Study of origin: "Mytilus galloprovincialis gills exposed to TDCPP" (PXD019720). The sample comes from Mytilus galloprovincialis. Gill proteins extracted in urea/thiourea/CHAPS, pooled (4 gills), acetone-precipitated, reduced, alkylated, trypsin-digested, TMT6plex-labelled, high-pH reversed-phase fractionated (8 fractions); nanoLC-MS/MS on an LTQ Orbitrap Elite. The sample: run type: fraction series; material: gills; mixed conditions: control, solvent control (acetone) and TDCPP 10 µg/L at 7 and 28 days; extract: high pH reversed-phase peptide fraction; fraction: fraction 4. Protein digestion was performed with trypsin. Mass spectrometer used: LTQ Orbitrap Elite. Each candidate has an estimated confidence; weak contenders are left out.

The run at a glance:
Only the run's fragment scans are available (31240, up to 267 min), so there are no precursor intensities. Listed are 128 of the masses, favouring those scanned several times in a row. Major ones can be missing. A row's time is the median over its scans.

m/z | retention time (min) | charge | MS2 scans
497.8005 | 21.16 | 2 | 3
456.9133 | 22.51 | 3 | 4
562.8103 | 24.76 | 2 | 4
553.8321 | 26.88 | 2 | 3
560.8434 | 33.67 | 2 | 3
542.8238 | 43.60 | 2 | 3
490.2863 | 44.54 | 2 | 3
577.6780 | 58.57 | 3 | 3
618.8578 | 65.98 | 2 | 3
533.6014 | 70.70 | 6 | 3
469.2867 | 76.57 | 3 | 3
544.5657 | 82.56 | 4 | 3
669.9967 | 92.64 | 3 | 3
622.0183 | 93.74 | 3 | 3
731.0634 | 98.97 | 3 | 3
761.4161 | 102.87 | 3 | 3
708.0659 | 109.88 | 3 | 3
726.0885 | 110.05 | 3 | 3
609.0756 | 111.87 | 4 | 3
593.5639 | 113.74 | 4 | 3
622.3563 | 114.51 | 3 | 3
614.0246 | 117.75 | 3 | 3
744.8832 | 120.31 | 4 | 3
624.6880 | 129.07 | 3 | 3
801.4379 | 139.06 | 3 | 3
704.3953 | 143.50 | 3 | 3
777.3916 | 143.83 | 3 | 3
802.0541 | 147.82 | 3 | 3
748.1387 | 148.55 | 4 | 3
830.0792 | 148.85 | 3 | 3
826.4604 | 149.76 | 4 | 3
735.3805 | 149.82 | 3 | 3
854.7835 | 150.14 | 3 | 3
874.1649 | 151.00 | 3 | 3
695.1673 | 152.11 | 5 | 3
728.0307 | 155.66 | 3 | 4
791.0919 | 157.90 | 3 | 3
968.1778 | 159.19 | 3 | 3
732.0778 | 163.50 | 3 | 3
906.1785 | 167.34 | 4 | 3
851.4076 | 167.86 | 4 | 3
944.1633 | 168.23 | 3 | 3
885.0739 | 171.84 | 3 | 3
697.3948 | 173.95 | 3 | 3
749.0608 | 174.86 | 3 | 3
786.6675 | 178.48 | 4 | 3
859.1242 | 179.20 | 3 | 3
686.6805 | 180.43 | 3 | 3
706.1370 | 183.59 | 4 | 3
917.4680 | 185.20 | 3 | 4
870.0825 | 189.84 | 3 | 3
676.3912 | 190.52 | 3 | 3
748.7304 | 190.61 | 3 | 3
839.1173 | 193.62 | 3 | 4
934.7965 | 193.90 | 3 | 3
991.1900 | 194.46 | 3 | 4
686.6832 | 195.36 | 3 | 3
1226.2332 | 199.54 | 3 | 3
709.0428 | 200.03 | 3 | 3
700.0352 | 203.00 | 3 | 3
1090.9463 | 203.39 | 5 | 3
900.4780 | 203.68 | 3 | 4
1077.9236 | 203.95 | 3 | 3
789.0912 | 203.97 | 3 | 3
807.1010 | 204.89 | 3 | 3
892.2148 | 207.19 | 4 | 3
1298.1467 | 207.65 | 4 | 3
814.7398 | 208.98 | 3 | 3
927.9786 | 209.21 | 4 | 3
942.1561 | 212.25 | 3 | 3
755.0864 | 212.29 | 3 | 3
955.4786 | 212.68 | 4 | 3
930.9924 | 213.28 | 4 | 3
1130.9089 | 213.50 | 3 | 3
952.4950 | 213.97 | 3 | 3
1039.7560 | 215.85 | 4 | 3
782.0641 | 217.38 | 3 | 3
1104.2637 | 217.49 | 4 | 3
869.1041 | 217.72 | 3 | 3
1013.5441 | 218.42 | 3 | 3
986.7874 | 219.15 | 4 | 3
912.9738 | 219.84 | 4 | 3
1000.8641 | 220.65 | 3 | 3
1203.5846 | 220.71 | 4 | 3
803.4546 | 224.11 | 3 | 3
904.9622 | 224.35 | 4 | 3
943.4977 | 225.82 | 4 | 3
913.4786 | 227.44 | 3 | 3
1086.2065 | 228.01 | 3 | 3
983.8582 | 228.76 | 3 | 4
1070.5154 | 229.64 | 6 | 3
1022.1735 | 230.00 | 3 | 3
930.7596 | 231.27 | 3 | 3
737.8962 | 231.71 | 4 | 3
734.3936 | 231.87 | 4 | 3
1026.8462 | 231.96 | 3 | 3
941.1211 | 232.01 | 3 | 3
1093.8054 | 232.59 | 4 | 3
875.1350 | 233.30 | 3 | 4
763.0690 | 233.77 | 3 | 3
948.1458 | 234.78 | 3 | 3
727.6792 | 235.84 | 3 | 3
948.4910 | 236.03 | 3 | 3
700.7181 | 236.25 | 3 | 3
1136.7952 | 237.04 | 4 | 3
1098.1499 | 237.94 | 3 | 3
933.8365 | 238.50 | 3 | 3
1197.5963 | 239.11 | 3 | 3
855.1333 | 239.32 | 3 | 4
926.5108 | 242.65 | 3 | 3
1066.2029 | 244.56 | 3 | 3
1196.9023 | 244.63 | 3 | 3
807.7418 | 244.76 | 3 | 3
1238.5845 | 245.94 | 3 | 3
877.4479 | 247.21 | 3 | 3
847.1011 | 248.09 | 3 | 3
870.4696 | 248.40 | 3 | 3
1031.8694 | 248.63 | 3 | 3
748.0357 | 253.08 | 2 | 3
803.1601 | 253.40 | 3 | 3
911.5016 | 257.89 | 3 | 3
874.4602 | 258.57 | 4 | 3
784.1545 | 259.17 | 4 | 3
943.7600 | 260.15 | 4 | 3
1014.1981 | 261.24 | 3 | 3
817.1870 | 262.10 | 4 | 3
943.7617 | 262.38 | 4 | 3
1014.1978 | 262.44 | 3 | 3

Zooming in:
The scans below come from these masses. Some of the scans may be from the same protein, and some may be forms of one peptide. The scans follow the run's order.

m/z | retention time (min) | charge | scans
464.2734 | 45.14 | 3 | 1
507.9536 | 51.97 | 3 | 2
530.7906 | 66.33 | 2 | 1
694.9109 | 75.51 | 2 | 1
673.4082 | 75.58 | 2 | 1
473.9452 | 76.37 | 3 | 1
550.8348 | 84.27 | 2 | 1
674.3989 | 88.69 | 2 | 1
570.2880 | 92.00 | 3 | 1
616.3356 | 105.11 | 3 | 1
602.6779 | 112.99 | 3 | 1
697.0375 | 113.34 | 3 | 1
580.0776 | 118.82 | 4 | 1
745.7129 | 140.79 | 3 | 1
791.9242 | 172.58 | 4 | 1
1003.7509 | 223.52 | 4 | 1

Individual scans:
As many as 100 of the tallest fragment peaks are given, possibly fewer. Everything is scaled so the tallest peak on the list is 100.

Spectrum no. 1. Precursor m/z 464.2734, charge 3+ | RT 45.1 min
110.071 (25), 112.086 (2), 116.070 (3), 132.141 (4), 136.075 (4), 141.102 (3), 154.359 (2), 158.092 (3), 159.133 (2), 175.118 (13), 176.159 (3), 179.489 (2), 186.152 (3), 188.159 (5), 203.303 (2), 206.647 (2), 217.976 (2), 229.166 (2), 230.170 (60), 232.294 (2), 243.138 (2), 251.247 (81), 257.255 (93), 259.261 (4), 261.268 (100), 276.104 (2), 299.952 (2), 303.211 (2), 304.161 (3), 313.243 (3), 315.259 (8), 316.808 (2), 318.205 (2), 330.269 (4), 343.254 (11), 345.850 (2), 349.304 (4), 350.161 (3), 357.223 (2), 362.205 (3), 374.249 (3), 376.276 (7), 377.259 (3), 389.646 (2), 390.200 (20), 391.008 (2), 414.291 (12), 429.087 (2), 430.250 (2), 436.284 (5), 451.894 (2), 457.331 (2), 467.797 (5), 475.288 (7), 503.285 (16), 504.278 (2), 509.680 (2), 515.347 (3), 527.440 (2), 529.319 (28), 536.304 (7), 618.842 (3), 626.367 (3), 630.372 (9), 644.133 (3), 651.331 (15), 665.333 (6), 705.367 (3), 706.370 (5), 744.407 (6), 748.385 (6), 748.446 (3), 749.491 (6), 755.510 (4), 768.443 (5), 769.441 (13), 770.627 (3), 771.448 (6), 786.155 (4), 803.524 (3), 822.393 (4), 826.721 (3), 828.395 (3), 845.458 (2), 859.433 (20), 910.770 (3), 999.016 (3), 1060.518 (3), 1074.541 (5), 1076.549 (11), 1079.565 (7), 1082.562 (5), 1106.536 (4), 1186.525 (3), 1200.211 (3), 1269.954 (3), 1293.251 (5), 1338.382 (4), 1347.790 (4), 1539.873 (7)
Peptide call: [TMT6plex]-LADTNDK[TMT6plex]R (confidence 90%)
Ion assignments: immonium R-NH3 (112.086); y1-NH3 (158.092); y1 (175.118); cleaved tag (230.170); a1 (315.259); b1 (343.254); b2 (414.291); y2-NH3 (515.347); b3 (529.319); b4 (630.372); b5 (744.407); y5-NH3 (845.458); b6 (859.433)

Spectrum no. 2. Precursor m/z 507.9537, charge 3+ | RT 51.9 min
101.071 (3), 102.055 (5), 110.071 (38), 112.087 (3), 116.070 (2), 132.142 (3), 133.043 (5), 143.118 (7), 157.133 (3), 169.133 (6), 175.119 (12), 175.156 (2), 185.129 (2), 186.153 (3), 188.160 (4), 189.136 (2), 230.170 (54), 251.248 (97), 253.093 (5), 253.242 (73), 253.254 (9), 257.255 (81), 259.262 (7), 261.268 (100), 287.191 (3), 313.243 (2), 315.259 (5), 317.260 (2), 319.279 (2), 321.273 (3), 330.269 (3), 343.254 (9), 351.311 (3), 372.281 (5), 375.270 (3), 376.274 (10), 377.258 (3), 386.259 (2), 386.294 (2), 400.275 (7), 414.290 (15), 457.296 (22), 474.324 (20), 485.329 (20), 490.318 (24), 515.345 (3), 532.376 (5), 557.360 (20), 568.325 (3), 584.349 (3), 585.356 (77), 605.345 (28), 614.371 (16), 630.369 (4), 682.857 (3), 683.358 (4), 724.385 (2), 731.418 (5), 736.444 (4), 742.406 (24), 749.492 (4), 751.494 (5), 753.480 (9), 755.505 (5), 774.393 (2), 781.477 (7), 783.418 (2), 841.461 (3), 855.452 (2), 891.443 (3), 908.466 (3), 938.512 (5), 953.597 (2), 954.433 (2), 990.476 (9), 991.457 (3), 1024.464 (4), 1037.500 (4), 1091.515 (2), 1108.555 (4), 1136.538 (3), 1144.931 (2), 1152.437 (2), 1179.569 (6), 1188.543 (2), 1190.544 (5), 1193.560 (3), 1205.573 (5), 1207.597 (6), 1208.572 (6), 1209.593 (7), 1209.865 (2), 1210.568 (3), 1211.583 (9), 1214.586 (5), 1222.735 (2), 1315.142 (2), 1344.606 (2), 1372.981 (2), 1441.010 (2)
Peptide call: [TMT6plex]-LAAEC[Carbamidomethyl]TDK[TMT6plex]R (confidence 90%)
Ion assignments: immonium E (102.055); immonium R-NH3 (112.087); immonium C(cam) (133.043); y1 (175.119); cleaved tag (230.170); a1 (315.259); b1 (343.254); a2 (386.294); b2 (414.290); b3 (485.329); y2-NH3 (515.345); y2 (532.376); b4 (614.371); y4-NH3 (731.418); b5 (774.393); b7 (990.476); y7 (1108.555)

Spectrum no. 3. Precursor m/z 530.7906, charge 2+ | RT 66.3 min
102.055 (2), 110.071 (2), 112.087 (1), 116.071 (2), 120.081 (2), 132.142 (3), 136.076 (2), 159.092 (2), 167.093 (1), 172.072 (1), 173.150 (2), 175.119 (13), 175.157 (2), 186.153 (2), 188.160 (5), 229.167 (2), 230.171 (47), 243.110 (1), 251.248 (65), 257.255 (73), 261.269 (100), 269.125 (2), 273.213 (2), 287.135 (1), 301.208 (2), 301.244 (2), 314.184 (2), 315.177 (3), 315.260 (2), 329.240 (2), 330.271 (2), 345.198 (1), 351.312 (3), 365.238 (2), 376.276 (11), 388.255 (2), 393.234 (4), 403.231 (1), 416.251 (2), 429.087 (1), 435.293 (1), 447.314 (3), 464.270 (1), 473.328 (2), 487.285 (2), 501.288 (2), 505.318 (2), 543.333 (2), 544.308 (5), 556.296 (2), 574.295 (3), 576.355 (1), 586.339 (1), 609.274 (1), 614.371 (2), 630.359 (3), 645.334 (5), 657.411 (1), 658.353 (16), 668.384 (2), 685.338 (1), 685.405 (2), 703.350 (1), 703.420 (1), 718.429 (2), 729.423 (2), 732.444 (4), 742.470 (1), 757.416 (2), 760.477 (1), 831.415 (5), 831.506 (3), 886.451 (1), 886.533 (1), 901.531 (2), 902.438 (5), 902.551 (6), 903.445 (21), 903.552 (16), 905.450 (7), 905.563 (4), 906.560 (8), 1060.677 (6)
Peptide call: [TMT6plex]-WAGNVER (confidence 90%)
Ion assignments: immonium E (102.055); immonium R-NH3 (112.087); immonium W (159.092); y1 (175.119); cleaved tag (230.171); y2-NH3 (287.135); a1 (388.255); y3 (403.231); b1 (416.251); b2 (487.285); b3 (544.308); y5 (574.295); a4 (630.359); y6 (645.334); b4 (658.353); a5 (729.423); b5 (757.416)

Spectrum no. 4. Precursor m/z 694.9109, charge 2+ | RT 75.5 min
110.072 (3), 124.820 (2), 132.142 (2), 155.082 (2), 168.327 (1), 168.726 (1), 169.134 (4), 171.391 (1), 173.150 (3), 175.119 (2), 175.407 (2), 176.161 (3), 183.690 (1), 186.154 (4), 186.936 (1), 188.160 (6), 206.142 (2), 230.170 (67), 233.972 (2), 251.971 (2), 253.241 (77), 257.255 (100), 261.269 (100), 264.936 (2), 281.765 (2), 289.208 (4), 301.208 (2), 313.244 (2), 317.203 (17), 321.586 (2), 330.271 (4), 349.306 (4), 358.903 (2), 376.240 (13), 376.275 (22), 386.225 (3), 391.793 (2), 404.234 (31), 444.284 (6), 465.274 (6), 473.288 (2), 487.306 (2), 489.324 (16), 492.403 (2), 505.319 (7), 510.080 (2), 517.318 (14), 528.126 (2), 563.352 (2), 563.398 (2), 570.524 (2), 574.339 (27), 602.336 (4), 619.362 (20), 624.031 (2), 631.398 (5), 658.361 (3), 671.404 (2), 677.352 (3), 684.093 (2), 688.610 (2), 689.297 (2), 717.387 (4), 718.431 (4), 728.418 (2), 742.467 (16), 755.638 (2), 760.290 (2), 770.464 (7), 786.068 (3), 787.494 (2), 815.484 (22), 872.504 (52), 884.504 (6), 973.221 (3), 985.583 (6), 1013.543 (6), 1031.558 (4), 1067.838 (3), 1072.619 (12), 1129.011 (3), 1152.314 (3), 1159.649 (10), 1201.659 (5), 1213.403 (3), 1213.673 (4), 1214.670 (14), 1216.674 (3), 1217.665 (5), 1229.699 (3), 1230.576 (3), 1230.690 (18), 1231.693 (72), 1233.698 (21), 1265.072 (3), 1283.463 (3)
Peptide call: [TMT6plex]-SSIGPVNEK[TMT6plex] (confidence 99%)
Ion assignments: cleaved tag (230.170); a1 (289.208); b1 (317.203); a2 (376.240); y1 (376.275); b2-H2O (386.225); b2 (404.234); y2-H2O (487.306); a3 (489.324); y2 (505.319); b3 (517.318); b4 (574.339); y3-NH3 (602.336); y3 (619.362); y4 (718.431); a6 (742.467); b6 (770.464); y5 (815.484); y6 (872.504); b7 (884.504); y7 (985.583); b8 (1013.543); y8 (1072.619)

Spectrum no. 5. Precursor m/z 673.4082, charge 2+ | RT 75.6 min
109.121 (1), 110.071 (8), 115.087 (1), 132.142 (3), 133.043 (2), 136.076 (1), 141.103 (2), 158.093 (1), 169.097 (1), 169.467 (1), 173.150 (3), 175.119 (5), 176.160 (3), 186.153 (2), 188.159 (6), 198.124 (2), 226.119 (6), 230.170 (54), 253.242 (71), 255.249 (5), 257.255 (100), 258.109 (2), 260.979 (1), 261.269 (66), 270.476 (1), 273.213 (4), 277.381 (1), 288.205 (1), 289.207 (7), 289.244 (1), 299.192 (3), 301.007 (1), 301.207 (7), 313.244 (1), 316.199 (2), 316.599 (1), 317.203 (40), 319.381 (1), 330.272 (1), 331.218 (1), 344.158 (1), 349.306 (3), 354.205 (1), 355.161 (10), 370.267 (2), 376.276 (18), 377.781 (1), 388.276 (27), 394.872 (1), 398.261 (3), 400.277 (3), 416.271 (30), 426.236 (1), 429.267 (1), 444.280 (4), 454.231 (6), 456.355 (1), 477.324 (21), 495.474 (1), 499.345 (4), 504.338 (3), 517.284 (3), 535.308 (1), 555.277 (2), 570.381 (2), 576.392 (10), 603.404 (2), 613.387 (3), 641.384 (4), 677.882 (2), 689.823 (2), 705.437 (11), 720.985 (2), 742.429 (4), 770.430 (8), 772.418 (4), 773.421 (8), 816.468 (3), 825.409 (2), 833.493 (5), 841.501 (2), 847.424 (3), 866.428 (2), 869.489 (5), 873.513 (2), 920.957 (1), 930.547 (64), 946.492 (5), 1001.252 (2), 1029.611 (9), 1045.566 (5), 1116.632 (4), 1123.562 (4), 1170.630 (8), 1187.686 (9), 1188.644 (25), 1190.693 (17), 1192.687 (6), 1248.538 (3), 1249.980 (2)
Peptide call: [TMT6plex]-SVPQEVTK[TMT6plex] (confidence 99%)
Ion assignments: cleaved tag (230.170); a1 (289.207); b1 (317.203); internal-PQE (355.161); y1 (376.276); a2 (388.276); b2-H2O (398.261); b2 (416.271); internal-VPQE (454.231); y2 (477.324); internal-PQEVT (555.277); y3 (576.392); a4 (613.387); b4 (641.384); y4 (705.437); a5 (742.429); b5 (770.430); y5-NH3 (816.468); y5 (833.493); a6 (841.501); b6 (869.489); y6 (930.547); y7 (1029.611)

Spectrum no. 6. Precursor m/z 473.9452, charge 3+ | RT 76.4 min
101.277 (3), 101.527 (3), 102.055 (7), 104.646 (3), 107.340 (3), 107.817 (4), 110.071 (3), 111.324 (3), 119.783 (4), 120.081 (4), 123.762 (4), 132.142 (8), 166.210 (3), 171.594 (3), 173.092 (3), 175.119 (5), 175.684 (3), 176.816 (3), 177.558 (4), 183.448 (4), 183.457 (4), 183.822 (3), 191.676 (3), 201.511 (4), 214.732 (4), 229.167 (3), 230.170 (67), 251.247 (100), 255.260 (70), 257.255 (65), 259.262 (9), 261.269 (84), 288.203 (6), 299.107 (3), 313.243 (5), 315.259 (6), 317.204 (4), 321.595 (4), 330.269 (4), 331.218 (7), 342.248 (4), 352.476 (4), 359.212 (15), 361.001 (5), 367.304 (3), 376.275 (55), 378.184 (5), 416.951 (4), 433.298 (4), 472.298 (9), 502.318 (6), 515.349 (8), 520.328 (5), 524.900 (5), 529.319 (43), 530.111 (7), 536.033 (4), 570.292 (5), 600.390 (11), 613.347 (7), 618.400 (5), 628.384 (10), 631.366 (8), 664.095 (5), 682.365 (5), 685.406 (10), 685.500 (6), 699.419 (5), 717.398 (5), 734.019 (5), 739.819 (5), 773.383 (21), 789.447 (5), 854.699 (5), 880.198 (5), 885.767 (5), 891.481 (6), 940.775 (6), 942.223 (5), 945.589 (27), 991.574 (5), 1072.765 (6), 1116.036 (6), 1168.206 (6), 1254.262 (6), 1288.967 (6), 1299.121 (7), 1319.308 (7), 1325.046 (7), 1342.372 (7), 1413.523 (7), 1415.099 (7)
Peptide call: [TMT6plex]-IEGVGSQSGK[TMT6plex] (confidence 98%)
Ion assignments: immonium E (102.055); cleaved tag (230.170); a1 (315.259); y5-H2O++ (359.212); y1 (376.275); y2 (433.298); b2 (472.298); y3-H2O (502.318); y3 (520.328); b3 (529.319); a4 (600.390); b4 (628.384); y4-NH3 (631.366); b5 (685.406); y5-H2O (717.398)

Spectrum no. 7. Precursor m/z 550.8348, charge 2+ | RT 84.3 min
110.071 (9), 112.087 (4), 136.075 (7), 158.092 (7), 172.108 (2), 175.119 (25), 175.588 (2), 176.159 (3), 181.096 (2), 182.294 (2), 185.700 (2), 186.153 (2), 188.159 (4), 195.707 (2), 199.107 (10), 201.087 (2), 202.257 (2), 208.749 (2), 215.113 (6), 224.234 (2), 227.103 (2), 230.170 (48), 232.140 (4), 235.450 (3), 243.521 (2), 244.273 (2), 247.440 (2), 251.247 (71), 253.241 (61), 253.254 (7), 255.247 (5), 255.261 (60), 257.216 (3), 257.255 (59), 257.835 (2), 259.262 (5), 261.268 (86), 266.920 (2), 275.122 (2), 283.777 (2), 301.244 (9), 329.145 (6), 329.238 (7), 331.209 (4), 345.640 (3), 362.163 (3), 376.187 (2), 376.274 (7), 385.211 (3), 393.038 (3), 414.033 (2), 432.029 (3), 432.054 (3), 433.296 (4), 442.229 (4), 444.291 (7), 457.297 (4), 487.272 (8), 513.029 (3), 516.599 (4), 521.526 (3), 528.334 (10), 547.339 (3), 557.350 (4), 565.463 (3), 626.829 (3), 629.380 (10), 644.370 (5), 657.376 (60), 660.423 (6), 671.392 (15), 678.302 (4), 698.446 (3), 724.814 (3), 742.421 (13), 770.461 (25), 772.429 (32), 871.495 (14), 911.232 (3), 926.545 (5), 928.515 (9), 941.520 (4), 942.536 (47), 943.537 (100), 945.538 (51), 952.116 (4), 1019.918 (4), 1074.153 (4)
Peptide call: [TMT6plex]-VGAAEIVGR (confidence 99%)
Ion assignments: immonium R-NH3 (112.087); y1-NH3 (158.092); y1 (175.119); y2-NH3 (215.113); cleaved tag (230.170); y2 (232.140); a1 (301.244); b1 (329.238); y3 (331.209); y4 (444.291); b3 (457.297); b4 (528.334); a5 (629.380); y6 (644.370); b5 (657.376); b6 (770.461); y8 (772.429); b8 (926.545)

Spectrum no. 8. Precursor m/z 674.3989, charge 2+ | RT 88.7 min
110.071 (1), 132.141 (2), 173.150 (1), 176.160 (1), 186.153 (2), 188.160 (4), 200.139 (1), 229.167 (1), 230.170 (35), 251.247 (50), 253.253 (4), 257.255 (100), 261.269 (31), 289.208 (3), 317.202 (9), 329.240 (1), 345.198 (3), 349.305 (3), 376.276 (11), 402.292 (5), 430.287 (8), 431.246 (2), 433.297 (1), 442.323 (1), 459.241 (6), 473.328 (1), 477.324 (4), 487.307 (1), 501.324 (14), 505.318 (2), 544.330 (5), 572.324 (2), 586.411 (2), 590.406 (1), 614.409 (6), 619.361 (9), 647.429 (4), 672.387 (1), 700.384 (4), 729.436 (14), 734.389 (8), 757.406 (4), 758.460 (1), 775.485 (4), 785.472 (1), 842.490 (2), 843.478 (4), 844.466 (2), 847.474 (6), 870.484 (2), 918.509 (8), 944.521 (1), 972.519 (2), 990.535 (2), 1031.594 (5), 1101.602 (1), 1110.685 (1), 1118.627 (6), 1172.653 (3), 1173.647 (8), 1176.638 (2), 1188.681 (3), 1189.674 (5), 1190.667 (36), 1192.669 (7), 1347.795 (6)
Peptide call: [TMT6plex]-SLAIDNEK[TMT6plex] (confidence 98%)
Ion assignments: cleaved tag (230.170); a1 (289.208); b1 (317.202); y1 (376.276); a2 (402.292); b2 (430.287); a3 (473.328); y2-H2O (487.307); b3 (501.324); y2 (505.318); a4 (586.411); b4 (614.409); y3 (619.361); b5 (729.436); y4 (734.389); b6 (843.478); y5 (847.474); y6 (918.509); a7 (944.521); b7 (972.519); y7 (1031.594); parent (1347.795)

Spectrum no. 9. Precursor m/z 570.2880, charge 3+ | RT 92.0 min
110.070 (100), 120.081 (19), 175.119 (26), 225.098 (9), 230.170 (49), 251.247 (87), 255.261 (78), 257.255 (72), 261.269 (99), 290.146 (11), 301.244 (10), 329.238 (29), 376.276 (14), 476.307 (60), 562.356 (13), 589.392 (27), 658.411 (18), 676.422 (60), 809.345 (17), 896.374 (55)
Peptide call: [TMT6plex]-VFISHSNEFEDR (confidence 99%)
Ion assignments: immonium H (110.070); immonium F (120.081); y1 (175.119); internal-SH (225.098); cleaved tag (230.170); y2 (290.146); a1 (301.244); b1 (329.238); b2 (476.307); b3 (589.392); b4-H2O (658.411); b4 (676.422); y6 (809.345); y7 (896.374)

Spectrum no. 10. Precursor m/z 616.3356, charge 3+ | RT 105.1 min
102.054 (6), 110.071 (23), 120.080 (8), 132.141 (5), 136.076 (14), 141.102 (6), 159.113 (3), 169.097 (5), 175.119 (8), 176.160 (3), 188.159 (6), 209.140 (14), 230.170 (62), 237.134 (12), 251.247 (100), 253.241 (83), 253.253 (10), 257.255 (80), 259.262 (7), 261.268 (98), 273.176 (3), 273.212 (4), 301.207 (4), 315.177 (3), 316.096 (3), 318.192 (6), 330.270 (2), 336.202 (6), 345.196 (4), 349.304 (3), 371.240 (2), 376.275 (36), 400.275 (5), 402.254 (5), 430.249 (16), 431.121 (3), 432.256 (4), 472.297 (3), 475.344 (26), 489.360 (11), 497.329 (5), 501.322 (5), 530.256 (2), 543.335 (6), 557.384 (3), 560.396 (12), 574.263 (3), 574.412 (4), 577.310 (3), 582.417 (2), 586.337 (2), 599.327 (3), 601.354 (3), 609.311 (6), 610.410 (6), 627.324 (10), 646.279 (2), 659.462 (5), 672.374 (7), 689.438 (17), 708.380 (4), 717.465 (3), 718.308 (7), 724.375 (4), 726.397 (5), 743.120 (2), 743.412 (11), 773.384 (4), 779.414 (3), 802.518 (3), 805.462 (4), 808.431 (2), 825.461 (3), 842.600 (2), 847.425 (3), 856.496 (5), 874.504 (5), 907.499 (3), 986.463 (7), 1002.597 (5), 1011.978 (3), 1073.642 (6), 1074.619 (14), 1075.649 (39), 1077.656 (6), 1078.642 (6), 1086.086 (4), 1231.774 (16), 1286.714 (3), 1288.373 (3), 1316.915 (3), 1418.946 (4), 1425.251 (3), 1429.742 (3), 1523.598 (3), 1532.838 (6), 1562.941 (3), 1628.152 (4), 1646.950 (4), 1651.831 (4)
Peptide call: HVVFGSVVEGM[Oxidation]DVVK[TMT6plex] (confidence 99%)
Ion assignments: immonium E (102.054); immonium H (110.071); immonium F (120.080); a2 (209.140); cleaved tag (230.170); b2 (237.134); b3-H2O (318.192); b3 (336.202); y1 (376.275); y2 (475.344); y3-NH3 (557.384); y3 (574.412); a6 (599.327); b6-H2O (609.311); b6 (627.324); y4 (689.438); b7-H2O (708.380); b7 (726.397); b8 (825.461)

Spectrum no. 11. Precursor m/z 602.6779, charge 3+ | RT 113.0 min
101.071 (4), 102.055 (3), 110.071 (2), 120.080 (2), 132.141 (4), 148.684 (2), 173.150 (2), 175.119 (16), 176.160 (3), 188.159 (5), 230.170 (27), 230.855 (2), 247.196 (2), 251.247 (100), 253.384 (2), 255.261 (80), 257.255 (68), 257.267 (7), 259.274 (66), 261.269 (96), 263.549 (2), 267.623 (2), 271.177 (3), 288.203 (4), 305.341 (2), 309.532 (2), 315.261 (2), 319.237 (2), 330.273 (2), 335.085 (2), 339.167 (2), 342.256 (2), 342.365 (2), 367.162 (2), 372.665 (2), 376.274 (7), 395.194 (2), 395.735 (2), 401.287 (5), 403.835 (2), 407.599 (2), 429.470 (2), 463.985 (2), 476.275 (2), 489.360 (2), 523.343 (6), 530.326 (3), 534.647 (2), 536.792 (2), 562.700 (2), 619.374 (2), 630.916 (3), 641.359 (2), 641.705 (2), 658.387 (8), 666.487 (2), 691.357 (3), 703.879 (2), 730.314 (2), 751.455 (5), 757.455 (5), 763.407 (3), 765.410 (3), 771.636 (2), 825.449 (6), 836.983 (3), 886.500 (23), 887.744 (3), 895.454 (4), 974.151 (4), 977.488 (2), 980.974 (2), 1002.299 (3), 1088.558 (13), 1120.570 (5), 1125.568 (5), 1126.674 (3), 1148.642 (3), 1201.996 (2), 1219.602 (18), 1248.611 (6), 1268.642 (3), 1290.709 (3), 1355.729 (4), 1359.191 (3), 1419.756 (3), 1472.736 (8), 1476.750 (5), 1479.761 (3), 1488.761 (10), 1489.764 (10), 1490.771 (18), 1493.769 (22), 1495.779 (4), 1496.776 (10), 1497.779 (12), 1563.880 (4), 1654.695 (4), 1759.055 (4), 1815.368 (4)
Peptide call: [TMT6plex]-K[TMT6plex]MSDEVQEIIR (confidence 90%)
Ion assignments: immonium Q (101.071); immonium E (102.055); y1 (175.119); cleaved tag (230.170); y2-NH3 (271.177); y2 (288.203); y3 (401.287); y4 (530.326); y5-NH3 (641.359); y5 (658.387); y6 (757.455); y7 (886.500); y9 (1088.558); b6 (1148.642); y10 (1219.602)

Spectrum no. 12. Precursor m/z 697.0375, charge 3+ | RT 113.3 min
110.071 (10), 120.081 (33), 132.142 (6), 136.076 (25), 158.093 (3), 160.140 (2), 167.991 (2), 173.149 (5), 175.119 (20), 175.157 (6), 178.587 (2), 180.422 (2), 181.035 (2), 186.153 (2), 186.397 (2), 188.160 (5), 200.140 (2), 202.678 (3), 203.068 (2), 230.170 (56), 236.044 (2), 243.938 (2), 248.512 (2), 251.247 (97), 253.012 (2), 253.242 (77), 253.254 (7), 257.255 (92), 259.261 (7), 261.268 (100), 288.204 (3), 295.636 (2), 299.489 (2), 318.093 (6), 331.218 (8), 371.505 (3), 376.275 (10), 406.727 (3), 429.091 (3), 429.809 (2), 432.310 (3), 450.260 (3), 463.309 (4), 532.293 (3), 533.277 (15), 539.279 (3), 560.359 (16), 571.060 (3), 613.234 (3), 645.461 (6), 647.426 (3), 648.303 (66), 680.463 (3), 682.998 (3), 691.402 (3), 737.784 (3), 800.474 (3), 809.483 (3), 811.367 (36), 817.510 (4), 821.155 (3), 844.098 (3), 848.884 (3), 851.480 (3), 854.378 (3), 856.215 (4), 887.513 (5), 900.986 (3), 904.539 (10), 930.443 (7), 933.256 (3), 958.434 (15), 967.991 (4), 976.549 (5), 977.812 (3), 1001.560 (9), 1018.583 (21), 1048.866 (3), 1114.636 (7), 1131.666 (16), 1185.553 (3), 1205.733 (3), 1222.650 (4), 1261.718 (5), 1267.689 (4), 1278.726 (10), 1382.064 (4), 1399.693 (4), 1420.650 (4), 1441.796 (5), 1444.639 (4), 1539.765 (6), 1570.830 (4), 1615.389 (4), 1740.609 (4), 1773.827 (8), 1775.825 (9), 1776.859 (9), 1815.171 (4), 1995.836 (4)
Peptide call: [TMT6plex]-TSDDYFLNSGDK[TMT6plex]IR (confidence 99%)
Ion assignments: immonium F (120.081); immonium Y (136.076); y1-NH3 (158.093); y1 (175.119); cleaved tag (230.170); y2 (288.204); internal-SDD (318.093); b1 (331.218); b3 (533.277); y3 (645.461); b4 (648.303); y5-NH3 (800.474); b5 (811.367); y5 (817.510); y6-NH3 (887.513); y6 (904.539); a6 (930.443); b6 (958.434); y7-NH3 (1001.560); y7 (1018.583); y8-NH3 (1114.636); y8 (1131.666); b8 (1185.553); y9-NH3 (1261.718); y9 (1278.726); y10 (1441.796); b11 (1444.639)

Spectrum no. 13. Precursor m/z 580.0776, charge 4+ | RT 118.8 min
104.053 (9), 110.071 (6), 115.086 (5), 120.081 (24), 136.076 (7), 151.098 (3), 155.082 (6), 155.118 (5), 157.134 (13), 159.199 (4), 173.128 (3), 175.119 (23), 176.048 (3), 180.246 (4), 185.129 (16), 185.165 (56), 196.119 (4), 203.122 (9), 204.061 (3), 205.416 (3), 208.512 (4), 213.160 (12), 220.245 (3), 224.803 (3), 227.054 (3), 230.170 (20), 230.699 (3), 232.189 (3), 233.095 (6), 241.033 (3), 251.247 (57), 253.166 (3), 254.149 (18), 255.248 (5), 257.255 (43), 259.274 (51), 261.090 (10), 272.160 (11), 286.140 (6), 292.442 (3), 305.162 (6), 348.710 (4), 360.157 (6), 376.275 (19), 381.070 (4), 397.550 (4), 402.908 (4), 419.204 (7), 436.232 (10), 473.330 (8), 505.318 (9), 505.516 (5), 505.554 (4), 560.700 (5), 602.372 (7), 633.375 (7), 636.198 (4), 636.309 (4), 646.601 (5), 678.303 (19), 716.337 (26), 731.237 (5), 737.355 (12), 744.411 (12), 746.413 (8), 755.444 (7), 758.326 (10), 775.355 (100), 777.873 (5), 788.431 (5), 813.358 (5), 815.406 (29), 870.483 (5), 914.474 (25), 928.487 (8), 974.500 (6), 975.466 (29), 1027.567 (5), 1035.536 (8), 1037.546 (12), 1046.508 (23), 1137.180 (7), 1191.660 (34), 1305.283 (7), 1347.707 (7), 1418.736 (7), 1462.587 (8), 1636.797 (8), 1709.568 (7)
Peptide call: IVMELRADVVPK[TMT6plex]TAENFR (confidence 99%)
Ion assignments: immonium M (104.053); immonium F (120.081); y1 (175.119); a2 (185.165); b2 (213.160); cleaved tag (230.170); internal-ADV (286.140); y2-NH3 (305.162); internal-VME (360.157); y3-NH3 (419.204); y3 (436.232); y5 (636.309); y6 (737.355); y11-NH3++ (744.411); y12++ (788.431); internal-PK[TMT6plex]TAEN (870.483); b8 (928.487); b9 (1027.567); y8 (1191.660)

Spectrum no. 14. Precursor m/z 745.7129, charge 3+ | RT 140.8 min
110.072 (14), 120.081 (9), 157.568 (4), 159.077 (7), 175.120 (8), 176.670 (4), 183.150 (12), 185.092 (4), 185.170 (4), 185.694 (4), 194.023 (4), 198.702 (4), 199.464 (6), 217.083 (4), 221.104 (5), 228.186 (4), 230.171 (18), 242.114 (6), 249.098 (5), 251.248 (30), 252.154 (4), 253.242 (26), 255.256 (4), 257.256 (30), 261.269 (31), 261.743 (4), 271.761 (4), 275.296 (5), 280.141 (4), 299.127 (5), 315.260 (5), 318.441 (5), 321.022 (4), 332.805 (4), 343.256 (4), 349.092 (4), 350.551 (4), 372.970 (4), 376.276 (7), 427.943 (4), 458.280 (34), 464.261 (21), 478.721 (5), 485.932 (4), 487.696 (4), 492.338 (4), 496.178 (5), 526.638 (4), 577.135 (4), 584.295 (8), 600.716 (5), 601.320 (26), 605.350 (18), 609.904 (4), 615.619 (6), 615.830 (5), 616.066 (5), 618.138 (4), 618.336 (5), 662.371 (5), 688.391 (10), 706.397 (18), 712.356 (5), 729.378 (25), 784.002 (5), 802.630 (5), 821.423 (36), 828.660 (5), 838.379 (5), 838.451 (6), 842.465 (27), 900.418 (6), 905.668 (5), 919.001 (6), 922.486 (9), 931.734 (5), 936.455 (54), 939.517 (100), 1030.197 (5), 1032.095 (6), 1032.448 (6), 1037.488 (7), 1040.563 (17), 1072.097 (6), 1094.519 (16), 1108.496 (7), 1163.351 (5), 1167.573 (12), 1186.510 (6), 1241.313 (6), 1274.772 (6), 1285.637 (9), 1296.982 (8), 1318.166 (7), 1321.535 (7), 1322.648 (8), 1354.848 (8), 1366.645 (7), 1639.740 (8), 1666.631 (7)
Peptide call: [TMT6plex]-IDFTDDTGTTPLQHAAFR (confidence 99%)
Ion assignments: immonium H (110.072); immonium F (120.081); internal-TG (159.077); y1 (175.120); internal-TD (217.083); cleaved tag (230.171); internal-HAA (280.141); a1 (315.260); b1 (343.256); b2 (458.280); y4 (464.261); y5-NH3 (584.295); y5 (601.320); b3 (605.350); internal-PLQHAA (618.336); b4-H2O (688.391); b4 (706.397); y6-NH3 (712.356); y6 (729.378); b5 (821.423); y7 (842.465); y8-NH3 (922.486); b6 (936.455); y8 (939.517); b7 (1037.488); y9 (1040.563); b8 (1094.519)

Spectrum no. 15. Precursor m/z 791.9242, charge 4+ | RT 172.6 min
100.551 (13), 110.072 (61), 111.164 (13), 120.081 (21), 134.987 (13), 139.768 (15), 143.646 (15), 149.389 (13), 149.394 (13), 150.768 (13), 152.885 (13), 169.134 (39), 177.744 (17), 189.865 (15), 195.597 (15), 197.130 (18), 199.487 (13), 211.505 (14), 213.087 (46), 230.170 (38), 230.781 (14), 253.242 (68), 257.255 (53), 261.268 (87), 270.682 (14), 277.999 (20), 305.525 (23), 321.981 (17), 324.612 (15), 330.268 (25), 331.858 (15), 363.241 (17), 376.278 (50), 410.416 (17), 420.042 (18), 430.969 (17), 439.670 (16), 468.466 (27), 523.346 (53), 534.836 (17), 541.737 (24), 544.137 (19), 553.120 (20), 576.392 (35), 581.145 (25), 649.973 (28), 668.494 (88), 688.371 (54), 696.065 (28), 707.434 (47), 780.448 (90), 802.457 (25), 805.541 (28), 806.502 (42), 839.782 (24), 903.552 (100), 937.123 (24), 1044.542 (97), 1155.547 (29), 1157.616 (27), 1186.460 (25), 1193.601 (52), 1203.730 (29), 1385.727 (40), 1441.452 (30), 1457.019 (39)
Peptide call: [TMT6plex]-LVILHEEAEDGNAMPDLGQPVMTVK[TMT6plex] (confidence 90%)
Ion assignments: immonium H (110.072); cleaved tag (230.170); y1 (376.278); y3 (576.392); b4 (668.494); y4 (707.434); b5 (805.541); y5 (806.502); y6 (903.552)

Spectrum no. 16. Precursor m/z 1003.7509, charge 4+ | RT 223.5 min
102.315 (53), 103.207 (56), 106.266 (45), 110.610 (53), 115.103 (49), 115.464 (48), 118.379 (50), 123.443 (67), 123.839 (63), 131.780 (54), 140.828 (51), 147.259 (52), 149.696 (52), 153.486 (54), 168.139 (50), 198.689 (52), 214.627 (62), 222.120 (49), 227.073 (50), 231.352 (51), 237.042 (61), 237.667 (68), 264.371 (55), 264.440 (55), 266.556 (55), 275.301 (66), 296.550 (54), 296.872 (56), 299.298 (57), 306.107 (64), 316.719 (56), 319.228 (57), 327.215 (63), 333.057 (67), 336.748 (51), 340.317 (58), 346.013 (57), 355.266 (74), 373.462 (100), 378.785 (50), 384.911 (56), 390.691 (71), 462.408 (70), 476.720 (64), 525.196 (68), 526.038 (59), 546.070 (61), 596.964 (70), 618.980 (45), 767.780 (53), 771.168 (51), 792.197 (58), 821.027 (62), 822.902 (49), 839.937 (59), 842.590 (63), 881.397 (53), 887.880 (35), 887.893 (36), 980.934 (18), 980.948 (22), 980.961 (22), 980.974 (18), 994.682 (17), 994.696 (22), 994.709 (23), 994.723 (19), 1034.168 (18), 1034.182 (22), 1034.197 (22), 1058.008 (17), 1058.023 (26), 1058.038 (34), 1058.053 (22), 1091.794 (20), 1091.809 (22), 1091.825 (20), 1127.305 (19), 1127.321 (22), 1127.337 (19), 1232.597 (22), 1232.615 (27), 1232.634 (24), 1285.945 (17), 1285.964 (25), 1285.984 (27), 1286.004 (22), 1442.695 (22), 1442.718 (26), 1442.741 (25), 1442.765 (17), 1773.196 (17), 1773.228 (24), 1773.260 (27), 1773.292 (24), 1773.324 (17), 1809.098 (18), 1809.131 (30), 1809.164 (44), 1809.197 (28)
Peptide call: not identified

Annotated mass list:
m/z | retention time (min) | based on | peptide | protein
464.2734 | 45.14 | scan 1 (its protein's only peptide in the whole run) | [TMT6plex]-LADTNDK[TMT6plex]R | Protein phosphatase 1 regulatory subunit 12B (A0A8B6GLS2) (rests on one peptide)
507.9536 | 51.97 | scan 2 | [TMT6plex]-LAAEC[Carbamidomethyl]TDK[TMT6plex]R | Vinculin (A0A8B6BJ49)
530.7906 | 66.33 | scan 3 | [TMT6plex]-WAGNVER | Vinculin (A0A8B6BJ49)
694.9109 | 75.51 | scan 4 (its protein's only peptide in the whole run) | [TMT6plex]-SSIGPVNEK[TMT6plex] | Lipopolysaccharide-binding protein (A0A8B6BK47) (rests on one peptide)
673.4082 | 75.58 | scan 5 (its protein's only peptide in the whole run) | [TMT6plex]-SVPQEVTK[TMT6plex] | Arrestin C-terminal-like domain-containing protein (A0A8B6CM54) (rests on one peptide)
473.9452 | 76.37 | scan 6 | [TMT6plex]-IEGVGSQSGK[TMT6plex] | Peptidyl-prolyl cis-trans isomerase (A0A8B6BIH5)
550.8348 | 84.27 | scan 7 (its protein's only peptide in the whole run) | [TMT6plex]-VGAAEIVGR | Splicing factor 3B subunit 1 (A0A8B6BL43) (rests on one peptide)
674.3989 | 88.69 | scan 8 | [TMT6plex]-SLAIDNEK[TMT6plex] | a variant or close relative of protein-glutamine gamma-glutamyltransferase (A0A8B6HHP6)
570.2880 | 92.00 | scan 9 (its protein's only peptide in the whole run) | [TMT6plex]-VFISHSNEFEDR | TIR domain-containing protein (A0A8B6D7I4) (rests on one peptide)
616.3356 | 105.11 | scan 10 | HVVFGSVVEGM[Oxidation]DVVK[TMT6plex] | Peptidyl-prolyl cis-trans isomerase (A0A8B6BIH5)
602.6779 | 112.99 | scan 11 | [TMT6plex]-K[TMT6plex]MSDEVQEIIR | Vinculin (A0A8B6BJ49)
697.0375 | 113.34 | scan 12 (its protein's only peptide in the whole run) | [TMT6plex]-TSDDYFLNSGDK[TMT6plex]IR | Peptidase A2 domain-containing protein (A0A8B6EJ44) (rests on one peptide)
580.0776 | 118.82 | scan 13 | IVMELRADVVPK[TMT6plex]TAENFR | Peptidyl-prolyl cis-trans isomerase (A0A8B6BIH5)
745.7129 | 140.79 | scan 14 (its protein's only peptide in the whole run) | [TMT6plex]-IDFTDDTGTTPLQHAAFR | MYND-type domain-containing protein (A0A8B6CW59) (rests on one peptide)
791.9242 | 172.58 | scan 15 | [TMT6plex]-LVILHEEAEDGNAMPDLGQPVMTVK[TMT6plex] | Vinculin (A0A8B6BJ49)
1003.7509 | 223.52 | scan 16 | not assigned | -

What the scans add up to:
- Scans 2, 3, 11 and 15: 4 peptides of Vinculin (MGAL_10B058989, A0A8B6BJ49). These scans cover residues 23-47, 234-244, 595-601 and 860-868 of its 972 residues.
- Scans 6, 10 and 13: 3 peptides of Peptidyl-prolyl cis-trans isomerase (MGAL_10B026660, A0A8B6BIH5). These scans cover residues 34-51, 140-154 and 156-165 of its 178 residues.